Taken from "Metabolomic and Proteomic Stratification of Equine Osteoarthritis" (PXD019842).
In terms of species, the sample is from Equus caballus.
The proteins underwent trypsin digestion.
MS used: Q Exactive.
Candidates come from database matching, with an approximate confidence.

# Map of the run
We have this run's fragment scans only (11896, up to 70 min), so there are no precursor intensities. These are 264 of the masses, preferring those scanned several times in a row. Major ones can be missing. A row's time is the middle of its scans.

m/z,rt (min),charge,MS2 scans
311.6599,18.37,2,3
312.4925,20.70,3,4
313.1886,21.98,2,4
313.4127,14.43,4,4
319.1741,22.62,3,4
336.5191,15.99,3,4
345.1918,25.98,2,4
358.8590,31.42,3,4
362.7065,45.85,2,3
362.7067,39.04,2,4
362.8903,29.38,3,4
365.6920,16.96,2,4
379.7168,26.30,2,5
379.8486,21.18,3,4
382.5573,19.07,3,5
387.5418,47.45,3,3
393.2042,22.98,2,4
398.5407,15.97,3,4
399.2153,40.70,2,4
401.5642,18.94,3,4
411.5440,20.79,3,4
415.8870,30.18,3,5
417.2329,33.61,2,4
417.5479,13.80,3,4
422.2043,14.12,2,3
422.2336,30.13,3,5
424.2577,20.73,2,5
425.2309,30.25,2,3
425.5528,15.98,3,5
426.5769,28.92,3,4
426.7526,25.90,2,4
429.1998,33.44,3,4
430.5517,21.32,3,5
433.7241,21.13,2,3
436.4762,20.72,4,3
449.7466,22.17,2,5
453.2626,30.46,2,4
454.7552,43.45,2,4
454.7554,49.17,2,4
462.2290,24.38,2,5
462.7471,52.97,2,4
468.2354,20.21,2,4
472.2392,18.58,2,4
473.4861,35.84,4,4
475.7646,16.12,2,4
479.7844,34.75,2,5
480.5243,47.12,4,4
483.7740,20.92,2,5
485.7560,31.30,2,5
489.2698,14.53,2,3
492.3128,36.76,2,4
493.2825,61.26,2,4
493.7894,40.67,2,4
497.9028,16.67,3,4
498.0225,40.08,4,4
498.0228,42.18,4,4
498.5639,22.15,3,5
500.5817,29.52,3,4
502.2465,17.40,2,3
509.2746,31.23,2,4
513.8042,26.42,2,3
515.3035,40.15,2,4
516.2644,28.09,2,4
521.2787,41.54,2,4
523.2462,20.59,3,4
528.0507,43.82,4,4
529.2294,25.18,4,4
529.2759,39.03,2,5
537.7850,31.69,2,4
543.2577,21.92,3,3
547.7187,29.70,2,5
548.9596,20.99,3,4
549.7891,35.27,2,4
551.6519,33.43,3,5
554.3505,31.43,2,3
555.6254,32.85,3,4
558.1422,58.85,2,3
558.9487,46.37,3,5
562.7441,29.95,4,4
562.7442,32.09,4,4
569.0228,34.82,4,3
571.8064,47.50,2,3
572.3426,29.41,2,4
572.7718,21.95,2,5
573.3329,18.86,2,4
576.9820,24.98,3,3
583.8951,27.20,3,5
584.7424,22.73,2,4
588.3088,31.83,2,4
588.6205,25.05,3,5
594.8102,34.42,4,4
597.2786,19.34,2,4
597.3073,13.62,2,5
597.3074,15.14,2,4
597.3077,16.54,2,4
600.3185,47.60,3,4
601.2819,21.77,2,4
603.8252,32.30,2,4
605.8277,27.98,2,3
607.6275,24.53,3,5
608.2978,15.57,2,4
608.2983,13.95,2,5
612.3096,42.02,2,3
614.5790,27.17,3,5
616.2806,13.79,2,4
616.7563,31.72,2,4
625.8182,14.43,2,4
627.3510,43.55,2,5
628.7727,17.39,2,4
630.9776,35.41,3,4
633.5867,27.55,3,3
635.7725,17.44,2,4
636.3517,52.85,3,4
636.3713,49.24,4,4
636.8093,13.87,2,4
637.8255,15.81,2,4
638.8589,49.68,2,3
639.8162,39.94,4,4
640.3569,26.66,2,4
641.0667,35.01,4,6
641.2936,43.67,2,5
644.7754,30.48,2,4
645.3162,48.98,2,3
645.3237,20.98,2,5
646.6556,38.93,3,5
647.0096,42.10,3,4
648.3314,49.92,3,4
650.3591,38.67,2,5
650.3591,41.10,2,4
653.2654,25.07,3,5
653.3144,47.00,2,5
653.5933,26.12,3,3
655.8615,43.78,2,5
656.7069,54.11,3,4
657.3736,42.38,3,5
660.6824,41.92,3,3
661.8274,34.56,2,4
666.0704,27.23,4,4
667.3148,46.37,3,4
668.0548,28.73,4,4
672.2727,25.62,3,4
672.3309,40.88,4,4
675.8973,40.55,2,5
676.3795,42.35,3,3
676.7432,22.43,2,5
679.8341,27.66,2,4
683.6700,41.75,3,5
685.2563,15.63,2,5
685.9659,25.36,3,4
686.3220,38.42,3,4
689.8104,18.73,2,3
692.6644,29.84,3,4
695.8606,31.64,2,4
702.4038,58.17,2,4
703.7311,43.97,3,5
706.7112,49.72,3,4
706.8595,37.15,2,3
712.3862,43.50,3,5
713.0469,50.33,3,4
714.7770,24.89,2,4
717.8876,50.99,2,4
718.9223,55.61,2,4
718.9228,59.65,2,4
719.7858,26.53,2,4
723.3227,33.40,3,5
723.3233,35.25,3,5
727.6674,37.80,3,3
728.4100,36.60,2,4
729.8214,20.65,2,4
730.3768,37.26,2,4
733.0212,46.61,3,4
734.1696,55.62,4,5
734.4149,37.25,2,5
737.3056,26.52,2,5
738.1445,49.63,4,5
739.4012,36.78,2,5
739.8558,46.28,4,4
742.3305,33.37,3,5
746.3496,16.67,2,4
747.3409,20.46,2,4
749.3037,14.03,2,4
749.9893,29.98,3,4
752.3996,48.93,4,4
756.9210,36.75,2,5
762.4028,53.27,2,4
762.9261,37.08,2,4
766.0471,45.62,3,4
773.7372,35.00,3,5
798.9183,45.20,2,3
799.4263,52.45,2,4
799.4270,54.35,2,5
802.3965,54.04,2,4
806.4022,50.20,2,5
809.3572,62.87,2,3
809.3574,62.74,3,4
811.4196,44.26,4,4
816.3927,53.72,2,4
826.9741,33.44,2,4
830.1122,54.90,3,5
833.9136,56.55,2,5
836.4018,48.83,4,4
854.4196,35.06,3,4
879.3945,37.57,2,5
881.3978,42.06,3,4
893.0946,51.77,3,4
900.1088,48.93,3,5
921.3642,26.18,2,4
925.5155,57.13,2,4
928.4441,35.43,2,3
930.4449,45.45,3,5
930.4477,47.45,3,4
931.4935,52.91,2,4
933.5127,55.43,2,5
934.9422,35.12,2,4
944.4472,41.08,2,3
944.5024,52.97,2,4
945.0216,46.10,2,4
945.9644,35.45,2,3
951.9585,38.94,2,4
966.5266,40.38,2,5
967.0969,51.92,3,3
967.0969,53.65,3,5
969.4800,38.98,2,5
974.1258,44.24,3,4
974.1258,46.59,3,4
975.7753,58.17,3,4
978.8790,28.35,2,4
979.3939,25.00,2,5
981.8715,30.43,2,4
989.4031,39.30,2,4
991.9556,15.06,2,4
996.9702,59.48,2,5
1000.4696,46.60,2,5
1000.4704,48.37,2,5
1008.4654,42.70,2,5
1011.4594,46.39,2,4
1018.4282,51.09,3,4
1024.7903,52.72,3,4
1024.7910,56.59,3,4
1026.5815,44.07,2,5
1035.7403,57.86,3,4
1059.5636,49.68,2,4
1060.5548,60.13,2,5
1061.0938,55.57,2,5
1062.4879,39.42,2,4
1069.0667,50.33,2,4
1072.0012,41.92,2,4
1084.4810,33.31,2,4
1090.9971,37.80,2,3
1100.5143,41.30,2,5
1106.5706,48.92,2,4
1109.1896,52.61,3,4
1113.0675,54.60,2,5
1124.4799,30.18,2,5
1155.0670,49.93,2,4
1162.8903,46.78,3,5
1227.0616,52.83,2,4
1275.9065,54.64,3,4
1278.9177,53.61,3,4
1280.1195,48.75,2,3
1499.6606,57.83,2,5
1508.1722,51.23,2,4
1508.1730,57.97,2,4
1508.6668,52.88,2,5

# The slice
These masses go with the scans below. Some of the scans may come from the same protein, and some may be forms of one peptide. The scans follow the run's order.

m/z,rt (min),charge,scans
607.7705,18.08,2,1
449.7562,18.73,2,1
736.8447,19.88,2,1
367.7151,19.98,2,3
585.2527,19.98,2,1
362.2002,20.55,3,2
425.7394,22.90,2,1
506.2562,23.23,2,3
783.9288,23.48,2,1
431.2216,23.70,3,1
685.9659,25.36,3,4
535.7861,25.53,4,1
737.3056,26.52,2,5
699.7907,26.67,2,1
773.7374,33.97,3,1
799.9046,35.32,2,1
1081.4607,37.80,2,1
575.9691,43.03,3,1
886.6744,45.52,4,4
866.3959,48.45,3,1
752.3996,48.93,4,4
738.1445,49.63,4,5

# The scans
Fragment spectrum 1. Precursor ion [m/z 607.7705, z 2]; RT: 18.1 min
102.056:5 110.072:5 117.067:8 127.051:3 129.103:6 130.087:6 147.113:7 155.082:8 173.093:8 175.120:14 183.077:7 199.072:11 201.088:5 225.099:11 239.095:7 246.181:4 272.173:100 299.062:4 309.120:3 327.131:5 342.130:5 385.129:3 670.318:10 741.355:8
Suggested sequence: EAGSEAGPEDPR
Conf.: probable, 90%
From: Fibrinogen alpha chain (FGA, A0A3Q2HTG2)
Matched peaks: a1 = 102.056, GP internal = 155.082, a2 = 173.093, y1 = 175.120, b2-H2O = 183.077, b2 = 201.088, y2 = 272.173, b4-H2O = 327.131, PED internal = 342.130, y6 = 670.318, y7 = 741.355

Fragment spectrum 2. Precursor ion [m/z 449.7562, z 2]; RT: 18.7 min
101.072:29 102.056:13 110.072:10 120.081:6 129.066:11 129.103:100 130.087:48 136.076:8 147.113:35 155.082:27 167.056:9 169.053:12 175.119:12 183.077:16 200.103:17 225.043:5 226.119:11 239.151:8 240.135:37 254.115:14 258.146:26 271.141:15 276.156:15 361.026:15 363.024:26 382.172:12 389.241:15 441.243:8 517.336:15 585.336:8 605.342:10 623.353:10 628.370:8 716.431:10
Suggested sequence: (pyro)-QAAQKLEK
Conf.: secure, 99%
From: Purine nucleoside phosphorylase (LOC100072592, F7AZD1)
Matched peaks: imm. Q = 101.072, imm. E = 102.056, y1-H2O = 129.103, y1-NH3 = 130.087, y1 = 147.113, a2 = 155.082, b2 = 183.077, AQ internal = 200.103, a3 = 226.119, b3 = 254.115, y2-H2O = 258.146, AAQ internal = 271.141, y2 = 276.156, b4 = 382.172, y3 = 389.241, parent-NH3++ = 441.243, y4 = 517.336, b6-H2O = 605.342, b6 = 623.353, y5-NH3 = 628.370, y6 = 716.431

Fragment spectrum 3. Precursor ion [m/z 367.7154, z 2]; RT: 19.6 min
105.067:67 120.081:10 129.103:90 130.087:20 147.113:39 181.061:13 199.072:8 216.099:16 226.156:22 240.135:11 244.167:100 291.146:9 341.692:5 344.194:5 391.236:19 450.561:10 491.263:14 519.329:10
Suggested sequence: KASGFPK
Conf.: probable, 95%
From: Polyunsaturated fatty acid 5-lipoxygenase (ALOX5, F6PM70)
Matched peaks: imm. F = 120.081, y1-H2O = 129.103, y1-NH3 = 130.087, y1 = 147.113, ASG internal = 216.099, y2-H2O = 226.156, y2 = 244.167, b4 = 344.194, y3 = 391.236, b5 = 491.263

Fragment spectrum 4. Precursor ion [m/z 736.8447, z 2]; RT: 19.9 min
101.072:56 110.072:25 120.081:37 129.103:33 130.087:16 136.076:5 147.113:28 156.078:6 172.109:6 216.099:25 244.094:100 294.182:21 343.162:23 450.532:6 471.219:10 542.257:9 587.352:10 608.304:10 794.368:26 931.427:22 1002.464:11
Suggested sequence: (cam)-ADVQAHGEGQEFK
Conf.: favoured, 70%
Alternative assignments: other, outside chance, 30%
From: Inter-alpha-trypsin inhibitor heavy chain H1 (ITIH1, A0A9L0S1S1), if the peptide is right
Matched peaks: a1 = 101.072, imm. H = 110.072, imm. F = 120.081, y1-H2O = 129.103, y1-NH3 = 130.087, y1 = 147.113, a2 = 216.099, b2 = 244.094, y2 = 294.182, b3 = 343.162, b4 = 471.219, b5 = 542.257, y5 = 608.304, y7 = 794.368, y8 = 931.427, y9 = 1002.464

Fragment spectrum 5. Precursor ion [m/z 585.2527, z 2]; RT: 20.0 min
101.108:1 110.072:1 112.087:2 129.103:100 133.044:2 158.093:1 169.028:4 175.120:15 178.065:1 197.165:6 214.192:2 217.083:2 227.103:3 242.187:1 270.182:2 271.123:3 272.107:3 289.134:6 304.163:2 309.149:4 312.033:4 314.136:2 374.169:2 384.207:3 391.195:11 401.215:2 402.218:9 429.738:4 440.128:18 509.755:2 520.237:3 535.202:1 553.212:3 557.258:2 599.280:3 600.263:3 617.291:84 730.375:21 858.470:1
Suggested sequence: C(triox)C(cam)KLPESER
Conf.: probable, 90%
From: Albumin (ALB, P35747)
Matched peaks: imm. K = 101.108, imm. R-NH3 = 112.087, imm. C(cam) = 133.044, y1-NH3 = 158.093, y1 = 175.120, KL-CO internal = 214.192, ES internal = 217.083, PE internal = 227.103, KL internal = 242.187, C(cam)K internal = 289.134, y2 = 304.163, y5++ = 309.149, b2 = 312.033, PES internal = 314.136, y3-NH3 = 374.169, y3 = 391.195, C(cam)KL internal = 402.218, y7++ = 429.738, b3 = 440.128, y8++ = 509.755, y4 = 520.237, b4-H2O = 535.202, b4 = 553.212, y5-H2O = 599.280, y5-NH3 = 600.263, y5 = 617.291, y6 = 730.375, y7 = 858.470

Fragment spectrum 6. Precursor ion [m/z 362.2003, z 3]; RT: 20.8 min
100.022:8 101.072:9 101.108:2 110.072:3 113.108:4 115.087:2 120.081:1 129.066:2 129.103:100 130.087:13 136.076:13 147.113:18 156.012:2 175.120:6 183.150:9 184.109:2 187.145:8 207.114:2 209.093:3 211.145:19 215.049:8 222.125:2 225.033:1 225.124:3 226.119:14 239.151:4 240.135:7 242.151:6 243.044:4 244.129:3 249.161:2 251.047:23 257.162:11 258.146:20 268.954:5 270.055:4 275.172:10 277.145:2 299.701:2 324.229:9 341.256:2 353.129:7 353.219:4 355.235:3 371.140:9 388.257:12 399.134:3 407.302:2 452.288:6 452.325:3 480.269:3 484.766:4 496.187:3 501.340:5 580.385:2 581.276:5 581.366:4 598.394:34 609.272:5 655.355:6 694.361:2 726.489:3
Suggested sequence: no confident match

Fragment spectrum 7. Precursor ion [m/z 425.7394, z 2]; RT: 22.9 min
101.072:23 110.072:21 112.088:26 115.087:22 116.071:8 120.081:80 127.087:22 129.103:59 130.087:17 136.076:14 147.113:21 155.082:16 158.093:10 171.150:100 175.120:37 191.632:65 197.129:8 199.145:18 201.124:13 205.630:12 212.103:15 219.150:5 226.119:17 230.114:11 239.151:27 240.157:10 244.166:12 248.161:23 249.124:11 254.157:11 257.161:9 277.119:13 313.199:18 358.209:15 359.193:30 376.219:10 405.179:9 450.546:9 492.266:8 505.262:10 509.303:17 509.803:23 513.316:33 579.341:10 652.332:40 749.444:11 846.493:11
Suggested sequence: VVFEQTK
Conf.: probable, 90%
From: Triosephosphate isomerase (TPI1, F6TZS9)
Matched peaks: imm. Q = 101.072, imm. F = 120.081, y1-H2O = 129.103, y1-NH3 = 130.087, y1 = 147.113, a2 = 171.150, b2 = 199.145, y2 = 248.161, y3-H2O = 358.209, y3-NH3 = 359.193, y3 = 376.219, FEQ internal = 405.179, y4 = 505.262, y5 = 652.332

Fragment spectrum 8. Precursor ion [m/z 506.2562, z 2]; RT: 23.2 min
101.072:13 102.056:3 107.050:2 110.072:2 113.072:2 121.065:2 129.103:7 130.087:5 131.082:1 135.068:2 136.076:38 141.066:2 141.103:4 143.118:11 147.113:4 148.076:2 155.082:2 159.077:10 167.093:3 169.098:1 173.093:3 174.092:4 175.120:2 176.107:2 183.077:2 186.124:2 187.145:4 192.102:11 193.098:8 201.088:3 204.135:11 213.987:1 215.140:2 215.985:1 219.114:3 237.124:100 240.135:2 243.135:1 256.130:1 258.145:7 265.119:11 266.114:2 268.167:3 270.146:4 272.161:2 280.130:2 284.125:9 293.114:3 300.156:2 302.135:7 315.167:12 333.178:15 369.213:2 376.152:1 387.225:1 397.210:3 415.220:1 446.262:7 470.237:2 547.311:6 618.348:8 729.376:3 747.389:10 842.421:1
Suggested sequence: TYEATLE(cam)K
Conf.: favoured, 75%
Alternative assignments: other, outside chance, 25%
From: Albumin (ALB, P35747), if the peptide is right
Matched peaks: imm. E = 102.056, y1-H2O = 129.103, y1-NH3 = 130.087, imm. Y = 136.076, y1 = 147.113, AT-H2O internal = 155.082, AT internal = 173.093, EA-H2O internal = 183.077, TL-CO internal = 187.145, EA internal = 201.088, TL internal = 215.140, a2 = 237.124, b2 = 265.119, LE(cam)-CO internal = 272.161, EAT-H2O internal = 284.125, YE internal = 293.114, LE(cam) internal = 300.156, EAT internal = 302.135, y2-H2O = 315.167, y2 = 333.178, b3-H2O = 376.152, EATL internal = 415.220, y3 = 446.262, y4 = 547.311, y5 = 618.348, y6-H2O = 729.376, y6 = 747.389

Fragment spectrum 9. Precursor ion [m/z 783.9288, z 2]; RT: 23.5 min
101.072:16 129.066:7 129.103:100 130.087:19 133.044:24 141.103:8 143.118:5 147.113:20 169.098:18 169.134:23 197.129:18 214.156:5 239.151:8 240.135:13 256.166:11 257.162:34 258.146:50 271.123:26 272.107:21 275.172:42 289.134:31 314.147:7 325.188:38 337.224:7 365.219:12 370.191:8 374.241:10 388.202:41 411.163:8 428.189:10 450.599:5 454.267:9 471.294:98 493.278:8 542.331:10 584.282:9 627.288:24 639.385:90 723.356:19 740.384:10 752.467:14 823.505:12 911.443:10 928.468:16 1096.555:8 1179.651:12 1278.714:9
Suggested sequence: C(cam)KVNNQALPAPVQK
Conf.: secure, 99%
From: a variant or close relative of Immunoglobulin heavy constant mu (IGHM, A0A5F5PLA4)
Matched peaks: imm. Q = 101.072, y1-H2O = 129.103, y1-NH3 = 130.087, a1 = 133.044, PA-CO internal = 141.103, y1 = 147.113, PA internal = 169.098, PV-CO internal = 169.134, PV internal = 197.129, y2-H2O = 257.162, y2-NH3 = 258.146, b2-H2O = 271.123, b2-NH3 = 272.107, y2 = 275.172, b2 = 289.134, NQA internal = 314.147, PVQ internal = 325.188, PAPV internal = 365.219, b3-H2O = 370.191, y3 = 374.241, b3 = 388.202, NNQA internal = 428.189, y4-NH3 = 454.267, y4 = 471.294, PAPVQ internal = 493.278, y5 = 542.331, y6 = 639.385, y7 = 752.467, y8 = 823.505, b8-NH3 = 911.443, b8 = 928.468, b10 = 1096.555, y11 = 1179.651, y12 = 1278.714

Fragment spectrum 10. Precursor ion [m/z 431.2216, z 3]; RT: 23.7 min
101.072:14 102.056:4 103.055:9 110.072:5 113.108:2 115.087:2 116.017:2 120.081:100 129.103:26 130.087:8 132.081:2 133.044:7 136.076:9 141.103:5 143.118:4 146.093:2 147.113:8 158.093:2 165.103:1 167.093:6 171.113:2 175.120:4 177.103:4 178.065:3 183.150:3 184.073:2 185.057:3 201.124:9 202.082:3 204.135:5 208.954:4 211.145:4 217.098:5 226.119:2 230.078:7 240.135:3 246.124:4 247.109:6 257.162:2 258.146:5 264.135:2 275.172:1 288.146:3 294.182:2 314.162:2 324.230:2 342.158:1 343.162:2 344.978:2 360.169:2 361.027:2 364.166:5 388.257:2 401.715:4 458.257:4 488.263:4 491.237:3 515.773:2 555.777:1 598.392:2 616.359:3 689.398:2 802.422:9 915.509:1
Suggested sequence: FNDLGEKH(cam)FK
Conf.: favoured, 75%
Alternative assignments: other, outside chance, 25%
From: Albumin (ALB, P35747), if the peptide is right
Matched peaks: imm. E = 102.056, imm. H = 110.072, imm. F = 120.081, y1-H2O = 129.103, y1-NH3 = 130.087, LG-CO internal = 143.118, y1 = 147.113, LG internal = 171.113, ND-CO internal = 202.082, ND internal = 230.078, EK-H2O internal = 240.135, EK internal = 258.146, y2 = 294.182, H(cam)F-CO internal = 314.162, H(cam)F internal = 342.158, NDL internal = 343.162, y6++ = 401.715, y7++ = 458.257, y3 = 488.263, y8++ = 515.773, y4 = 616.359, y6 = 802.422, y7 = 915.509

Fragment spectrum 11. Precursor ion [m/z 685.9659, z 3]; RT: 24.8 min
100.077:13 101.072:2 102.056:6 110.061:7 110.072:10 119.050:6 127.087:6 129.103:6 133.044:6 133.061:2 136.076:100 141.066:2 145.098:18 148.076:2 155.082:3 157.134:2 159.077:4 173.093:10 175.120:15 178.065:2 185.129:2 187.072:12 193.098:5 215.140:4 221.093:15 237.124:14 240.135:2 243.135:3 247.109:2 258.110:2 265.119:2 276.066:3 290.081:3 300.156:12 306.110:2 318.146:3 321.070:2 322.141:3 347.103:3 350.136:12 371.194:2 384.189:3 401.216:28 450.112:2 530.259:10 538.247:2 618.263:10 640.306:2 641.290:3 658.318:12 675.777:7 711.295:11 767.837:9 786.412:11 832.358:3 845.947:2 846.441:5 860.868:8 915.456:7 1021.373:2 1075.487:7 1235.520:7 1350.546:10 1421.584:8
Suggested sequence: ATYGELADC(cam)C(cam)EKQEPER
Conf.: secure, 99%
From: Albumin (ALB, P35747)
Matched peaks: imm. Q = 101.072, imm. E = 102.056, imm. C(cam) = 133.044, imm. Y = 136.076, a2 = 145.098, b2-H2O = 155.082, LA-CO internal = 157.134, GE-CO internal = 159.077, b2 = 173.093, y1 = 175.120, LA internal = 185.129, GE internal = 187.072, YG-CO internal = 193.098, EL-CO internal = 215.140, YG internal = 221.093, TY-CO internal = 237.124, EL internal = 243.135, TY-H2O internal = 247.109, QE internal = 258.110, TY internal = 265.119, DC(cam) internal = 276.066, C(cam)E internal = 290.081, GEL internal = 300.156, b3-H2O = 318.146, C(cam)C(cam) internal = 321.070, TYG internal = 322.141, ADC(cam) internal = 347.103, YGE internal = 350.136, GELA internal = 371.194, y3-NH3 = 384.189, y3 = 401.216, C(cam)C(cam)E internal = 450.112, y4 = 530.259, y8++ = 538.247, y9++ = 618.263, y5-H2O = 640.306, y5-NH3 = 641.290, y5 = 658.318, y10++ = 675.777, y11++ = 711.295, y12++ = 767.837, y6 = 786.412, y13++ = 832.358, y14++ = 860.868, y7 = 915.456, y8 = 1075.487, y9 = 1235.520, y10 = 1350.546, y11 = 1421.584

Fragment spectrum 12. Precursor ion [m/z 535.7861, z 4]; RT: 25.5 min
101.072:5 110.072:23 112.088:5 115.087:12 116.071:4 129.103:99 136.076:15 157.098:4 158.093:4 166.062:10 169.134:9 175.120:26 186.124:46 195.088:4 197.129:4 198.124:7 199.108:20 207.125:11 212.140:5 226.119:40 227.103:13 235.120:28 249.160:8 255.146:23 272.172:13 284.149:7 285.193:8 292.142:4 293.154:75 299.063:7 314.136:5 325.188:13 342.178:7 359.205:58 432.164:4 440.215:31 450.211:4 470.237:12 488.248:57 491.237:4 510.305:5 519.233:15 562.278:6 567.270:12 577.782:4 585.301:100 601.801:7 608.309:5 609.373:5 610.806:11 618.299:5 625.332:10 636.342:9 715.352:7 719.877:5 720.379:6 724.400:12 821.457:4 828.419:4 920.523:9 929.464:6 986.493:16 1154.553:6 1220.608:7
Suggested sequence: VGKPQVDPVPHGTGSVPESPR
Conf.: secure, 99%
From: Fibrinogen alpha chain (FGA, A0A3Q2HTG2)
Matched peaks: imm. Q = 101.072, imm. H = 110.072, imm. R-NH3 = 112.088, a2 = 129.103, b2 = 157.098, y1-NH3 = 158.093, PV-CO internal = 169.134, y1 = 175.120, GK internal = 186.124, HG internal = 195.088, PV internal = 197.129, PQ-CO internal = 198.124, PE-CO internal = 199.108, PH-CO internal = 207.125, PQ internal = 226.119, PE internal = 227.103, PH internal = 235.120, y2-NH3 = 255.146, y2 = 272.172, y5-H2O++ = 284.149, b3 = 285.193, PHG internal = 292.142, y5++ = 293.154, PES internal = 314.136, PQV internal = 325.188, y3-NH3 = 342.178, y3 = 359.205, PQVD internal = 440.215, PHGTG internal = 450.211, y4-H2O = 470.237, y4 = 488.248, b5 = 510.305, y11++ = 562.278, y5 = 585.301, y12-H2O++ = 601.801, b6 = 609.373, y12++ = 610.806, b15-H2O++ = 719.877, b15-H2O++ iso1 = 720.379, b7 = 724.400, b8 = 821.457, y8 = 828.419, b9 = 920.523, y9 = 929.464, y10 = 986.493, y12 = 1220.608

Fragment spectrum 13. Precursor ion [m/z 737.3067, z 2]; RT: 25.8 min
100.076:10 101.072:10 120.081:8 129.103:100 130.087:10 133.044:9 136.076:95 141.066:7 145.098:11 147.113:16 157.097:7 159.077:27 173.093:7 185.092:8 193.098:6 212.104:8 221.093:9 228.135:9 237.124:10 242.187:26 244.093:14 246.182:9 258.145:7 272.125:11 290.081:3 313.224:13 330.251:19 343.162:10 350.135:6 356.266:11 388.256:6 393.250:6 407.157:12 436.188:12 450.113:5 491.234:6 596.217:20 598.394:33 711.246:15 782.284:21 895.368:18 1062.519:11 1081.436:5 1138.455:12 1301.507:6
Suggested sequence: ATYGE(cam)LADC(cam)C(cam)EK
Conf.: probable, 85%
Alternative assignments: (cam)-ATYGELADC(cam)C(cam)EK, outside chance, 5%
From: Albumin (ALB, P35747)
Matched peaks (first sequence): y1-H2O = 129.103, y1-NH3 = 130.087, imm. C(cam) = 133.044, imm. Y = 136.076, a2 = 145.098, y1 = 147.113, b2 = 173.093, y2-H2O = 258.145, YGE(cam) internal = 407.157, y3 = 436.188, C(cam)C(cam)E internal = 450.113, y4 = 596.217, y5 = 711.246, y6 = 782.284, y7 = 895.368, y8 = 1081.436, y9 = 1138.455, y10 = 1301.507

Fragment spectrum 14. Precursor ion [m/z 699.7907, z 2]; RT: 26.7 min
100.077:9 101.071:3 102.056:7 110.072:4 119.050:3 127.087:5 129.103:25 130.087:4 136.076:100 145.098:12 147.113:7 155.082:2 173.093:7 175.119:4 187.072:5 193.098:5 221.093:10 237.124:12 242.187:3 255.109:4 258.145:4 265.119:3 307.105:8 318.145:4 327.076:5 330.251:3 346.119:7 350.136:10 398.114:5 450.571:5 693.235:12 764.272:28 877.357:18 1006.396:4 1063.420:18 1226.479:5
Relative to scan 13, the neutral mass is about 75.03 Da lighter. The peaks in common include scan 13's b2 and y1. Moved by the same mass: that scan's y8 to 1006.396, y9 to 1063.420, y10 to 1226.479.
Suggested sequence: ATYGELAD(-h2o)C(cam)C(cam)EK
Conf.: favoured, 70%
Alternative assignments: ATYGELADC(cam)C(cam)E(-h2o)K, outside chance, 20%
From: Albumin (ALB, P35747)
Matched peaks (first sequence): imm. E = 102.056, y1-H2O = 129.103, y1-NH3 = 130.087, imm. Y = 136.076, a2 = 145.098, y1 = 147.113, b2-H2O = 155.082, b2 = 173.093, GE internal = 187.072, YG-CO internal = 193.098, YG internal = 221.093, TY-CO internal = 237.124, y2-H2O = 258.145, TY internal = 265.119, b3-H2O = 318.145, YGE internal = 350.136, y5 = 693.235, y6 = 764.272, y7 = 877.357, y8 = 1006.396, y9 = 1063.420, y10 = 1226.479

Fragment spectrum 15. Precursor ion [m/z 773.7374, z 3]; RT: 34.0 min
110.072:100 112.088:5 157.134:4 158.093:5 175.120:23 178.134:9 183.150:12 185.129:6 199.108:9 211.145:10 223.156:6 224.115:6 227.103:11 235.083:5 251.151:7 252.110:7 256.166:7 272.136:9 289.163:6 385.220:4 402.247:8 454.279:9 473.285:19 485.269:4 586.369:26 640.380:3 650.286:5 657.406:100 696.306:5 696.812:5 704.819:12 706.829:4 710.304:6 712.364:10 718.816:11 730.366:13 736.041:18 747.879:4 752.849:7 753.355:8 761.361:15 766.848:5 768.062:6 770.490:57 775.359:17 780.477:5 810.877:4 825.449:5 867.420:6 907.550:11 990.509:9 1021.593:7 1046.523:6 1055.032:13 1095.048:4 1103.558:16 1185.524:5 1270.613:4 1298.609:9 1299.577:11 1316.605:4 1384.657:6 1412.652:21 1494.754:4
Suggested sequence: LPESERLPC(cam)SENHLALALNR
Conf.: secure, 99%
From: Albumin (ALB, P35747)
Matched peaks: imm. H = 110.072, imm. R-NH3 = 112.088, LA-CO internal = 157.134, y1-NH3 = 158.093, y1 = 175.120, a2 = 183.150, LA internal = 185.129, PE-CO internal = 199.108, b2 = 211.145, HL-CO internal = 223.156, NH-CO internal = 224.115, PE internal = 227.103, HL internal = 251.151, NH internal = 252.110, ALA internal = 256.166, y2-NH3 = 272.136, y2 = 289.163, y3-NH3 = 385.220, y3 = 402.247, y8++ = 454.279, y4 = 473.285, y5 = 586.369, y6-NH3 = 640.380, y6 = 657.406, b12++ = 706.829, b6 = 712.364, y19+++ = 736.041, y13++ = 747.879, b13-NH3++ = 766.848, parent-NH3+++ = 768.062, y7 = 770.490, b13++ = 775.359, b7 = 825.449, b15++ = 867.420, y8 = 907.550, y17++ = 990.509, y9 = 1021.593, y18-NH3++ = 1046.523, y18++ = 1055.032, y19-NH3++ = 1095.048, y19++ = 1103.558, a11 = 1270.613, b11 = 1298.609, a12 = 1384.657, b12 = 1412.652, y13 = 1494.754

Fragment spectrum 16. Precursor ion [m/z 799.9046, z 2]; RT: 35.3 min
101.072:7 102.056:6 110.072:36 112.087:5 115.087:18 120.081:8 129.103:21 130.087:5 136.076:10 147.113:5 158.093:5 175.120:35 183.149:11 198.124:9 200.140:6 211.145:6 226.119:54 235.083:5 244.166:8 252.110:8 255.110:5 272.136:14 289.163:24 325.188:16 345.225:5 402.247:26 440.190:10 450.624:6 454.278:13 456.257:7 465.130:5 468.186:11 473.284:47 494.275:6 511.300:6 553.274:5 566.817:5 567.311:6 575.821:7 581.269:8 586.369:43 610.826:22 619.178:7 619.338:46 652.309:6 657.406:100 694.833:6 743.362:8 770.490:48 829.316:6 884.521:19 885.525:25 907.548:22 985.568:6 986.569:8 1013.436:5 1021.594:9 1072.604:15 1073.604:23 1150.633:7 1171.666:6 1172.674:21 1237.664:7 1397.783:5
Compared with scan 15, this peptide measures about 720.40 Da lighter. Shared peaks include that scan's y3, y4, y5, y6, y7, y8, y8++ and y9. Shifted by that mass, divided by the ion's charge: that scan's y18++ to 694.833 (y12++ here), y19++ to 743.362 (y13++ here).
Suggested sequence: LPC(triox)SENHLALALNR
Conf.: probable, 90%
From: Albumin (ALB, P35747)
Matched peaks: imm. E = 102.056, imm. H = 110.072, imm. R-NH3 = 112.087, y1-NH3 = 158.093, y1 = 175.120, a2 = 183.149, b2 = 211.145, NH internal = 252.110, y2-NH3 = 272.136, y2 = 289.163, y3 = 402.247, y8++ = 454.278, y4-NH3 = 456.257, PC(triox)SE internal = 465.130, SENH internal = 468.186, y4 = 473.284, y9++ = 511.300, y10-H2O++ = 566.817, y10-NH3++ = 567.311, y10++ = 575.821, y5 = 586.369, y11-NH3++ = 610.826, y11++ = 619.338, y6 = 657.406, y12++ = 694.833, y13++ = 743.362, y7 = 770.490, b7 = 829.316, y8 = 907.548, b9 = 1013.436, y9 = 1021.594, y10 = 1150.633, y11 = 1237.664

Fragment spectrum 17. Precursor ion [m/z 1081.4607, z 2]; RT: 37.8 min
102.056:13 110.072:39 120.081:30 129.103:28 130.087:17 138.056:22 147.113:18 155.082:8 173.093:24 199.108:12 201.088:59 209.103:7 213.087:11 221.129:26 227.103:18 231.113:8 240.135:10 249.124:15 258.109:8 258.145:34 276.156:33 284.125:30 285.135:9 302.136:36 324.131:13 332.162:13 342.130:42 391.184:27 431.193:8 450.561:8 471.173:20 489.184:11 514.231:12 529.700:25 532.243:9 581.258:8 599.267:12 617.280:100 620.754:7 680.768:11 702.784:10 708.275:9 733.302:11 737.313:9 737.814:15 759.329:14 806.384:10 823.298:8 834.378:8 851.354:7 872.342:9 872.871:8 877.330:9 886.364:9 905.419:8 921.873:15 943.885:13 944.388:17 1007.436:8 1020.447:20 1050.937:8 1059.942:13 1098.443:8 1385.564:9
Suggested sequence: AETFTFHADIC(cam)TLPEDEK + a calcium ion in place of two protons (+37.947 Da) (site open)
Conf.: probable, 90%
From: Albumin (ALB, P35747)
Matched peaks: imm. E = 102.056, imm. H = 110.072, imm. F = 120.081, y1-H2O = 129.103, y1-NH3 = 130.087, y1 = 147.113, a2 = 173.093, b2 = 201.088, HA internal = 209.103, TF-CO internal = 221.129, TF-H2O internal = 231.113, TF internal = 249.124, y2-H2O = 258.145, y2 = 276.156, b3-H2O = 284.125, FH internal = 285.135, b3 = 302.136, HAD internal = 324.131, y3 = 391.184, b4-H2O = 431.193, b5-H2O = 532.243, y12++ = 733.302, a7 = 806.384, b7 = 834.378, y7-H2O = 851.354, b15++ = 886.364, b8 = 905.419, b16++ = 943.885, b16++ iso1 = 944.388, b9 = 1020.447

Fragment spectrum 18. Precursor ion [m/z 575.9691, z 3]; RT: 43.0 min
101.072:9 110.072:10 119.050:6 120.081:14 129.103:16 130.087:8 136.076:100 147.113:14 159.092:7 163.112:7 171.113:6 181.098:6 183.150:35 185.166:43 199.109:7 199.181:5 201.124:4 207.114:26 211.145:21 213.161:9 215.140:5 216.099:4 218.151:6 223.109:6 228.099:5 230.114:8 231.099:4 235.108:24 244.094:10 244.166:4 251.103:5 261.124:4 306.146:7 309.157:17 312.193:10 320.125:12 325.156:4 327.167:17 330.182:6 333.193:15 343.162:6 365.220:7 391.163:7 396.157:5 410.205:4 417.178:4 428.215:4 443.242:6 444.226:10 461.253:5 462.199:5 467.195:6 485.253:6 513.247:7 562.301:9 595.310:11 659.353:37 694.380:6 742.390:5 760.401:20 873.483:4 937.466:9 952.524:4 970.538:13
Suggested sequence: YAASSYLPLTPTQWK
Conf.: secure, 99%
From: Immmunoglobulin lambda light chain variable region (IGL, A0A0A1E487)
Matched peaks: imm. Q = 101.072, y1-H2O = 129.103, y1-NH3 = 130.087, imm. Y = 136.076, y1 = 147.113, imm. W = 159.092, TP-CO internal = 171.113, TP-H2O internal = 181.098, LP-CO internal = 183.150, TP internal = 199.109, a2 = 207.114, LP internal = 211.145, LT internal = 215.140, SY-CO internal = 223.109, TQ internal = 230.114, b2 = 235.108, SY internal = 251.103, b3 = 306.146, PTQ-H2O internal = 309.157, PLT internal = 312.193, PTQ internal = 327.167, y5++ = 330.182, y2 = 333.193, TPTQ internal = 428.215, y3-H2O = 443.242, y3-NH3 = 444.226, y3 = 461.253, b5-H2O = 462.199, PTQW internal = 513.247, y4 = 562.301, y5 = 659.353, y6-H2O = 742.390, y6 = 760.401, y7 = 873.483, y8-H2O = 952.524, y8 = 970.538

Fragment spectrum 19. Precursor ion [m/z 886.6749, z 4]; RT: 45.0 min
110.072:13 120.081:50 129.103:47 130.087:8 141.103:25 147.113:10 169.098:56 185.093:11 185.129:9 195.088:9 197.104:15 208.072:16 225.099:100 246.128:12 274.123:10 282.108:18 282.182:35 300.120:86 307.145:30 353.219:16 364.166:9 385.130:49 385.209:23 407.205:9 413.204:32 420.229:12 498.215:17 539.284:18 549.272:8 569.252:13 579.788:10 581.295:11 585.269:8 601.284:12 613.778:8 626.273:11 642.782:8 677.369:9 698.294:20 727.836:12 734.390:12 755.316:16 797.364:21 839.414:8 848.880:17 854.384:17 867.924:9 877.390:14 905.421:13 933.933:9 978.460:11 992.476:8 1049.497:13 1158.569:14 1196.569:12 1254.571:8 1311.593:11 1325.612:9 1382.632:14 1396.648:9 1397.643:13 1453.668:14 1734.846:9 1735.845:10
Suggested sequence: not identified

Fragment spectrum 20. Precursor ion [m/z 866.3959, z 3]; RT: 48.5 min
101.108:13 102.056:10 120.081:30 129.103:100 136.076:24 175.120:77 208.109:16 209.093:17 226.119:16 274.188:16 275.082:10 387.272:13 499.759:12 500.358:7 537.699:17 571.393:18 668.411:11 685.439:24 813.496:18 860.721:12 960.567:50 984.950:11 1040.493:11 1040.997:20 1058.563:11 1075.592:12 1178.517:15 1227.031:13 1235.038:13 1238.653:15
Suggested sequence: KNC(cam)DLFEEVGEYDFQNALIVR with a calcium ion in place of two protons (+37.947 Da); the site is not settled
Conf.: probable, 90%
From: Albumin (ALB, P35747)
Matched peaks: a1 = 101.108, imm. E = 102.056, imm. F = 120.081, imm. Y = 136.076, y1 = 175.120, b2-NH3 = 226.119, y2 = 274.188, NC(cam) internal = 275.082, y3 = 387.272, y4 = 500.358, b8++ = 537.699, y5 = 571.393, y6-NH3 = 668.411, y6 = 685.439, y7 = 813.496, parent-NH3+++ = 860.721, y8 = 960.567, y17++ = 1040.493, y17++ iso1 = 1040.997, y9-NH3 = 1058.563, y9 = 1075.592, y20++ = 1235.038, y10 = 1238.653

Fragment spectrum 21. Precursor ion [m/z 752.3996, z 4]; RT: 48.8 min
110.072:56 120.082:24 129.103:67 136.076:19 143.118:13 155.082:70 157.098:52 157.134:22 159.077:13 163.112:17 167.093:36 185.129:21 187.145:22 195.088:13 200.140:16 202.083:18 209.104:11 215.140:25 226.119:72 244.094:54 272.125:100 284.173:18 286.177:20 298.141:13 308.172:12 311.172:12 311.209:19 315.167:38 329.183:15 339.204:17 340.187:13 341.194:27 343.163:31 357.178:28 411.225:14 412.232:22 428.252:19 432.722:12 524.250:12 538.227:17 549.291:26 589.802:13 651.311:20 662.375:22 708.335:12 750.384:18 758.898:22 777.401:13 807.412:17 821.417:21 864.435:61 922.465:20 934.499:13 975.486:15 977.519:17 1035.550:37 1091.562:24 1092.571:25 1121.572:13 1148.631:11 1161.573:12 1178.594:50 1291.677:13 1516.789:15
Suggested sequence: VGDALTLAVGHLDDLPGALSNLSDLHAH(cam)K
Conf.: favoured, 65%
Alternative assignments: VGDALTLAVGHLDDLPGALSNLSDLH(cam)AHK, outside chance, 5%; other, outside chance, 30%
From: Hemoglobin subunit alpha (HBA, P01958) (or a close relative), if the peptide is right
Matched peaks (first sequence): imm. H = 110.072, a2 = 129.103, PG internal = 155.082, b2 = 157.098, AL-CO internal = 157.134, GH-CO internal = 167.093, AL internal = 185.129, LT-CO internal = 187.145, GH internal = 195.088, SN internal = 202.083, HA internal = 209.104, LT internal = 215.140, PGA internal = 226.119, GDA internal = 244.094, b3 = 272.125, ALT internal = 286.177, GHL internal = 308.172, a4 = 315.167, GALS internal = 329.183, LPGA internal = 339.204, y2 = 341.194, b4 = 343.163, GDAL internal = 357.178, y3 = 412.232, LSNL internal = 428.252, y7++ = 432.722, y4 = 549.291, y10++ = 589.802, y5 = 662.375, y14-NH3++ = 750.384, y14++ = 758.898, y6 = 777.401, y7 = 864.435, y8 = 977.519, y9 = 1091.562, y9 iso1 = 1092.571, y10-NH3 = 1161.573, y10 = 1178.594, y11 = 1291.677, y14 = 1516.789

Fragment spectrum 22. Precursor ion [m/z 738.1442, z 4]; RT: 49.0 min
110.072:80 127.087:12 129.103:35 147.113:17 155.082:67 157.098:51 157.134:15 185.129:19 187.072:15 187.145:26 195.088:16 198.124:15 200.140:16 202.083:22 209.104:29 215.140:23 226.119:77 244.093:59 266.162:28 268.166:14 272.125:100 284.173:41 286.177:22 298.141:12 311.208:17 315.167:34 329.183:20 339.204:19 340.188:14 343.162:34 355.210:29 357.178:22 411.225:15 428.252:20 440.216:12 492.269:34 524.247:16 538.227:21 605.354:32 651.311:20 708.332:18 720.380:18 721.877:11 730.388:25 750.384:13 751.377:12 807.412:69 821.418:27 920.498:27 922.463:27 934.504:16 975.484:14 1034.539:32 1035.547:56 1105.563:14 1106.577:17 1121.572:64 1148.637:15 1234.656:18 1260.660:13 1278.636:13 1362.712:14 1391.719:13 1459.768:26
Suggested sequence: VGDALTLAVGHLDDLPGALSNLSDLHAHK
Conf.: secure, 99%
From: Hemoglobin subunit alpha (HBA, P01958) (or a close relative)
Matched peaks: imm. H = 110.072, PG-CO internal = 127.087, a2 = 129.103, y1 = 147.113, PG internal = 155.082, b2 = 157.098, AL-CO internal = 157.134, AL internal = 185.129, DA internal = 187.072, LT-CO internal = 187.145, GH internal = 195.088, SN internal = 202.083, HA internal = 209.104, LT internal = 215.140, PGA internal = 226.119, GDA internal = 244.093, y2-H2O = 266.162, LPG internal = 268.166, b3 = 272.125, y2 = 284.173, ALT internal = 286.177, a4 = 315.167, GALS internal = 329.183, LPGA internal = 339.204, b4 = 343.162, y3 = 355.210, GDAL internal = 357.178, LSNL internal = 428.252, y4 = 492.269, y5 = 605.354, y6 = 720.380, y14-NH3++ = 721.877, y14++ = 730.388, y7 = 807.412, y8 = 920.498, y9 = 1034.539, b23-H2O++ = 1106.577, y10 = 1121.572, y11 = 1234.656, y13 = 1362.712, y14 = 1459.768

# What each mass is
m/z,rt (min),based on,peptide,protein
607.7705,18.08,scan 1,EAGSEAGPEDPR,FGA
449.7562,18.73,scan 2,(pyro)-QAAQKLEK,Purine nucleoside phosphorylase (F7AZD1)
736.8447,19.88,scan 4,(cam)-ADVQAHGEGQEFK (uncertain),"ITIH1, if the peptide is right"
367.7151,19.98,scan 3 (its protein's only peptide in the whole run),KASGFPK,ALOX5 (rests on one peptide)
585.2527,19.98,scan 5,C(triox)C(cam)KLPESER,ALB
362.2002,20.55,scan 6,not assigned,-
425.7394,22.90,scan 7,VVFEQTK,TPI1
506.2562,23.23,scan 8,TYEATLE(cam)K (uncertain),"ALB, if the peptide is right"
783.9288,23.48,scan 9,C(cam)KVNNQALPAPVQK,a variant or close relative of IGHM
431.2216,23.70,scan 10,FNDLGEKH(cam)FK (uncertain),"ALB, if the peptide is right"
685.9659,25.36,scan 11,ATYGELADC(cam)C(cam)EKQEPER,ALB
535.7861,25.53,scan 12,VGKPQVDPVPHGTGSVPESPR,FGA
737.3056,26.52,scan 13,ATYGE(cam)LADC(cam)C(cam)EK (site uncertain),ALB
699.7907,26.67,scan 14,ATYGELAD(-h2o)C(cam)C(cam)EK (site uncertain),ALB
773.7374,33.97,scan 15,LPESERLPC(cam)SENHLALALNR,ALB
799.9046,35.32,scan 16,LPC(triox)SENHLALALNR,ALB
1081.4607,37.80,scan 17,"AETFTFHADIC(cam)TLPEDEK plus a calcium ion in place of two protons (+37.947 Da), site not determined",ALB
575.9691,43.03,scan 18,YAASSYLPLTPTQWK,IGL
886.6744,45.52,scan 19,not assigned,-
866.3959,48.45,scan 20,"KNC(cam)DLFEEVGEYDFQNALIVR, carrying a calcium ion in place of two protons (+37.947 Da) at an undetermined site",ALB
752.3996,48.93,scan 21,VGDALTLAVGHLDDLPGALSNLSDLHAH(cam)K (uncertain),"HBA (or a close relative), if the peptide is right"
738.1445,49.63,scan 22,VGDALTLAVGHLDDLPGALSNLSDLHAHK,HBA (or a close relative)

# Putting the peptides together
- Scans 1 and 12: 2 peptides of Fibrinogen alpha chain (FGA, A0A3Q2HTG2). These scans cover residues 264-284 and 692-703 of its 733 residues.
- Scans 5, 11, 13, 14, 15, 16, 17 and 20: 7 peptides of Albumin (ALB, P35747). These scans cover residues 106-122, 413-433, 460-482 and 527-544 of its 607 residues. Scans 8 and 10 may belong here too.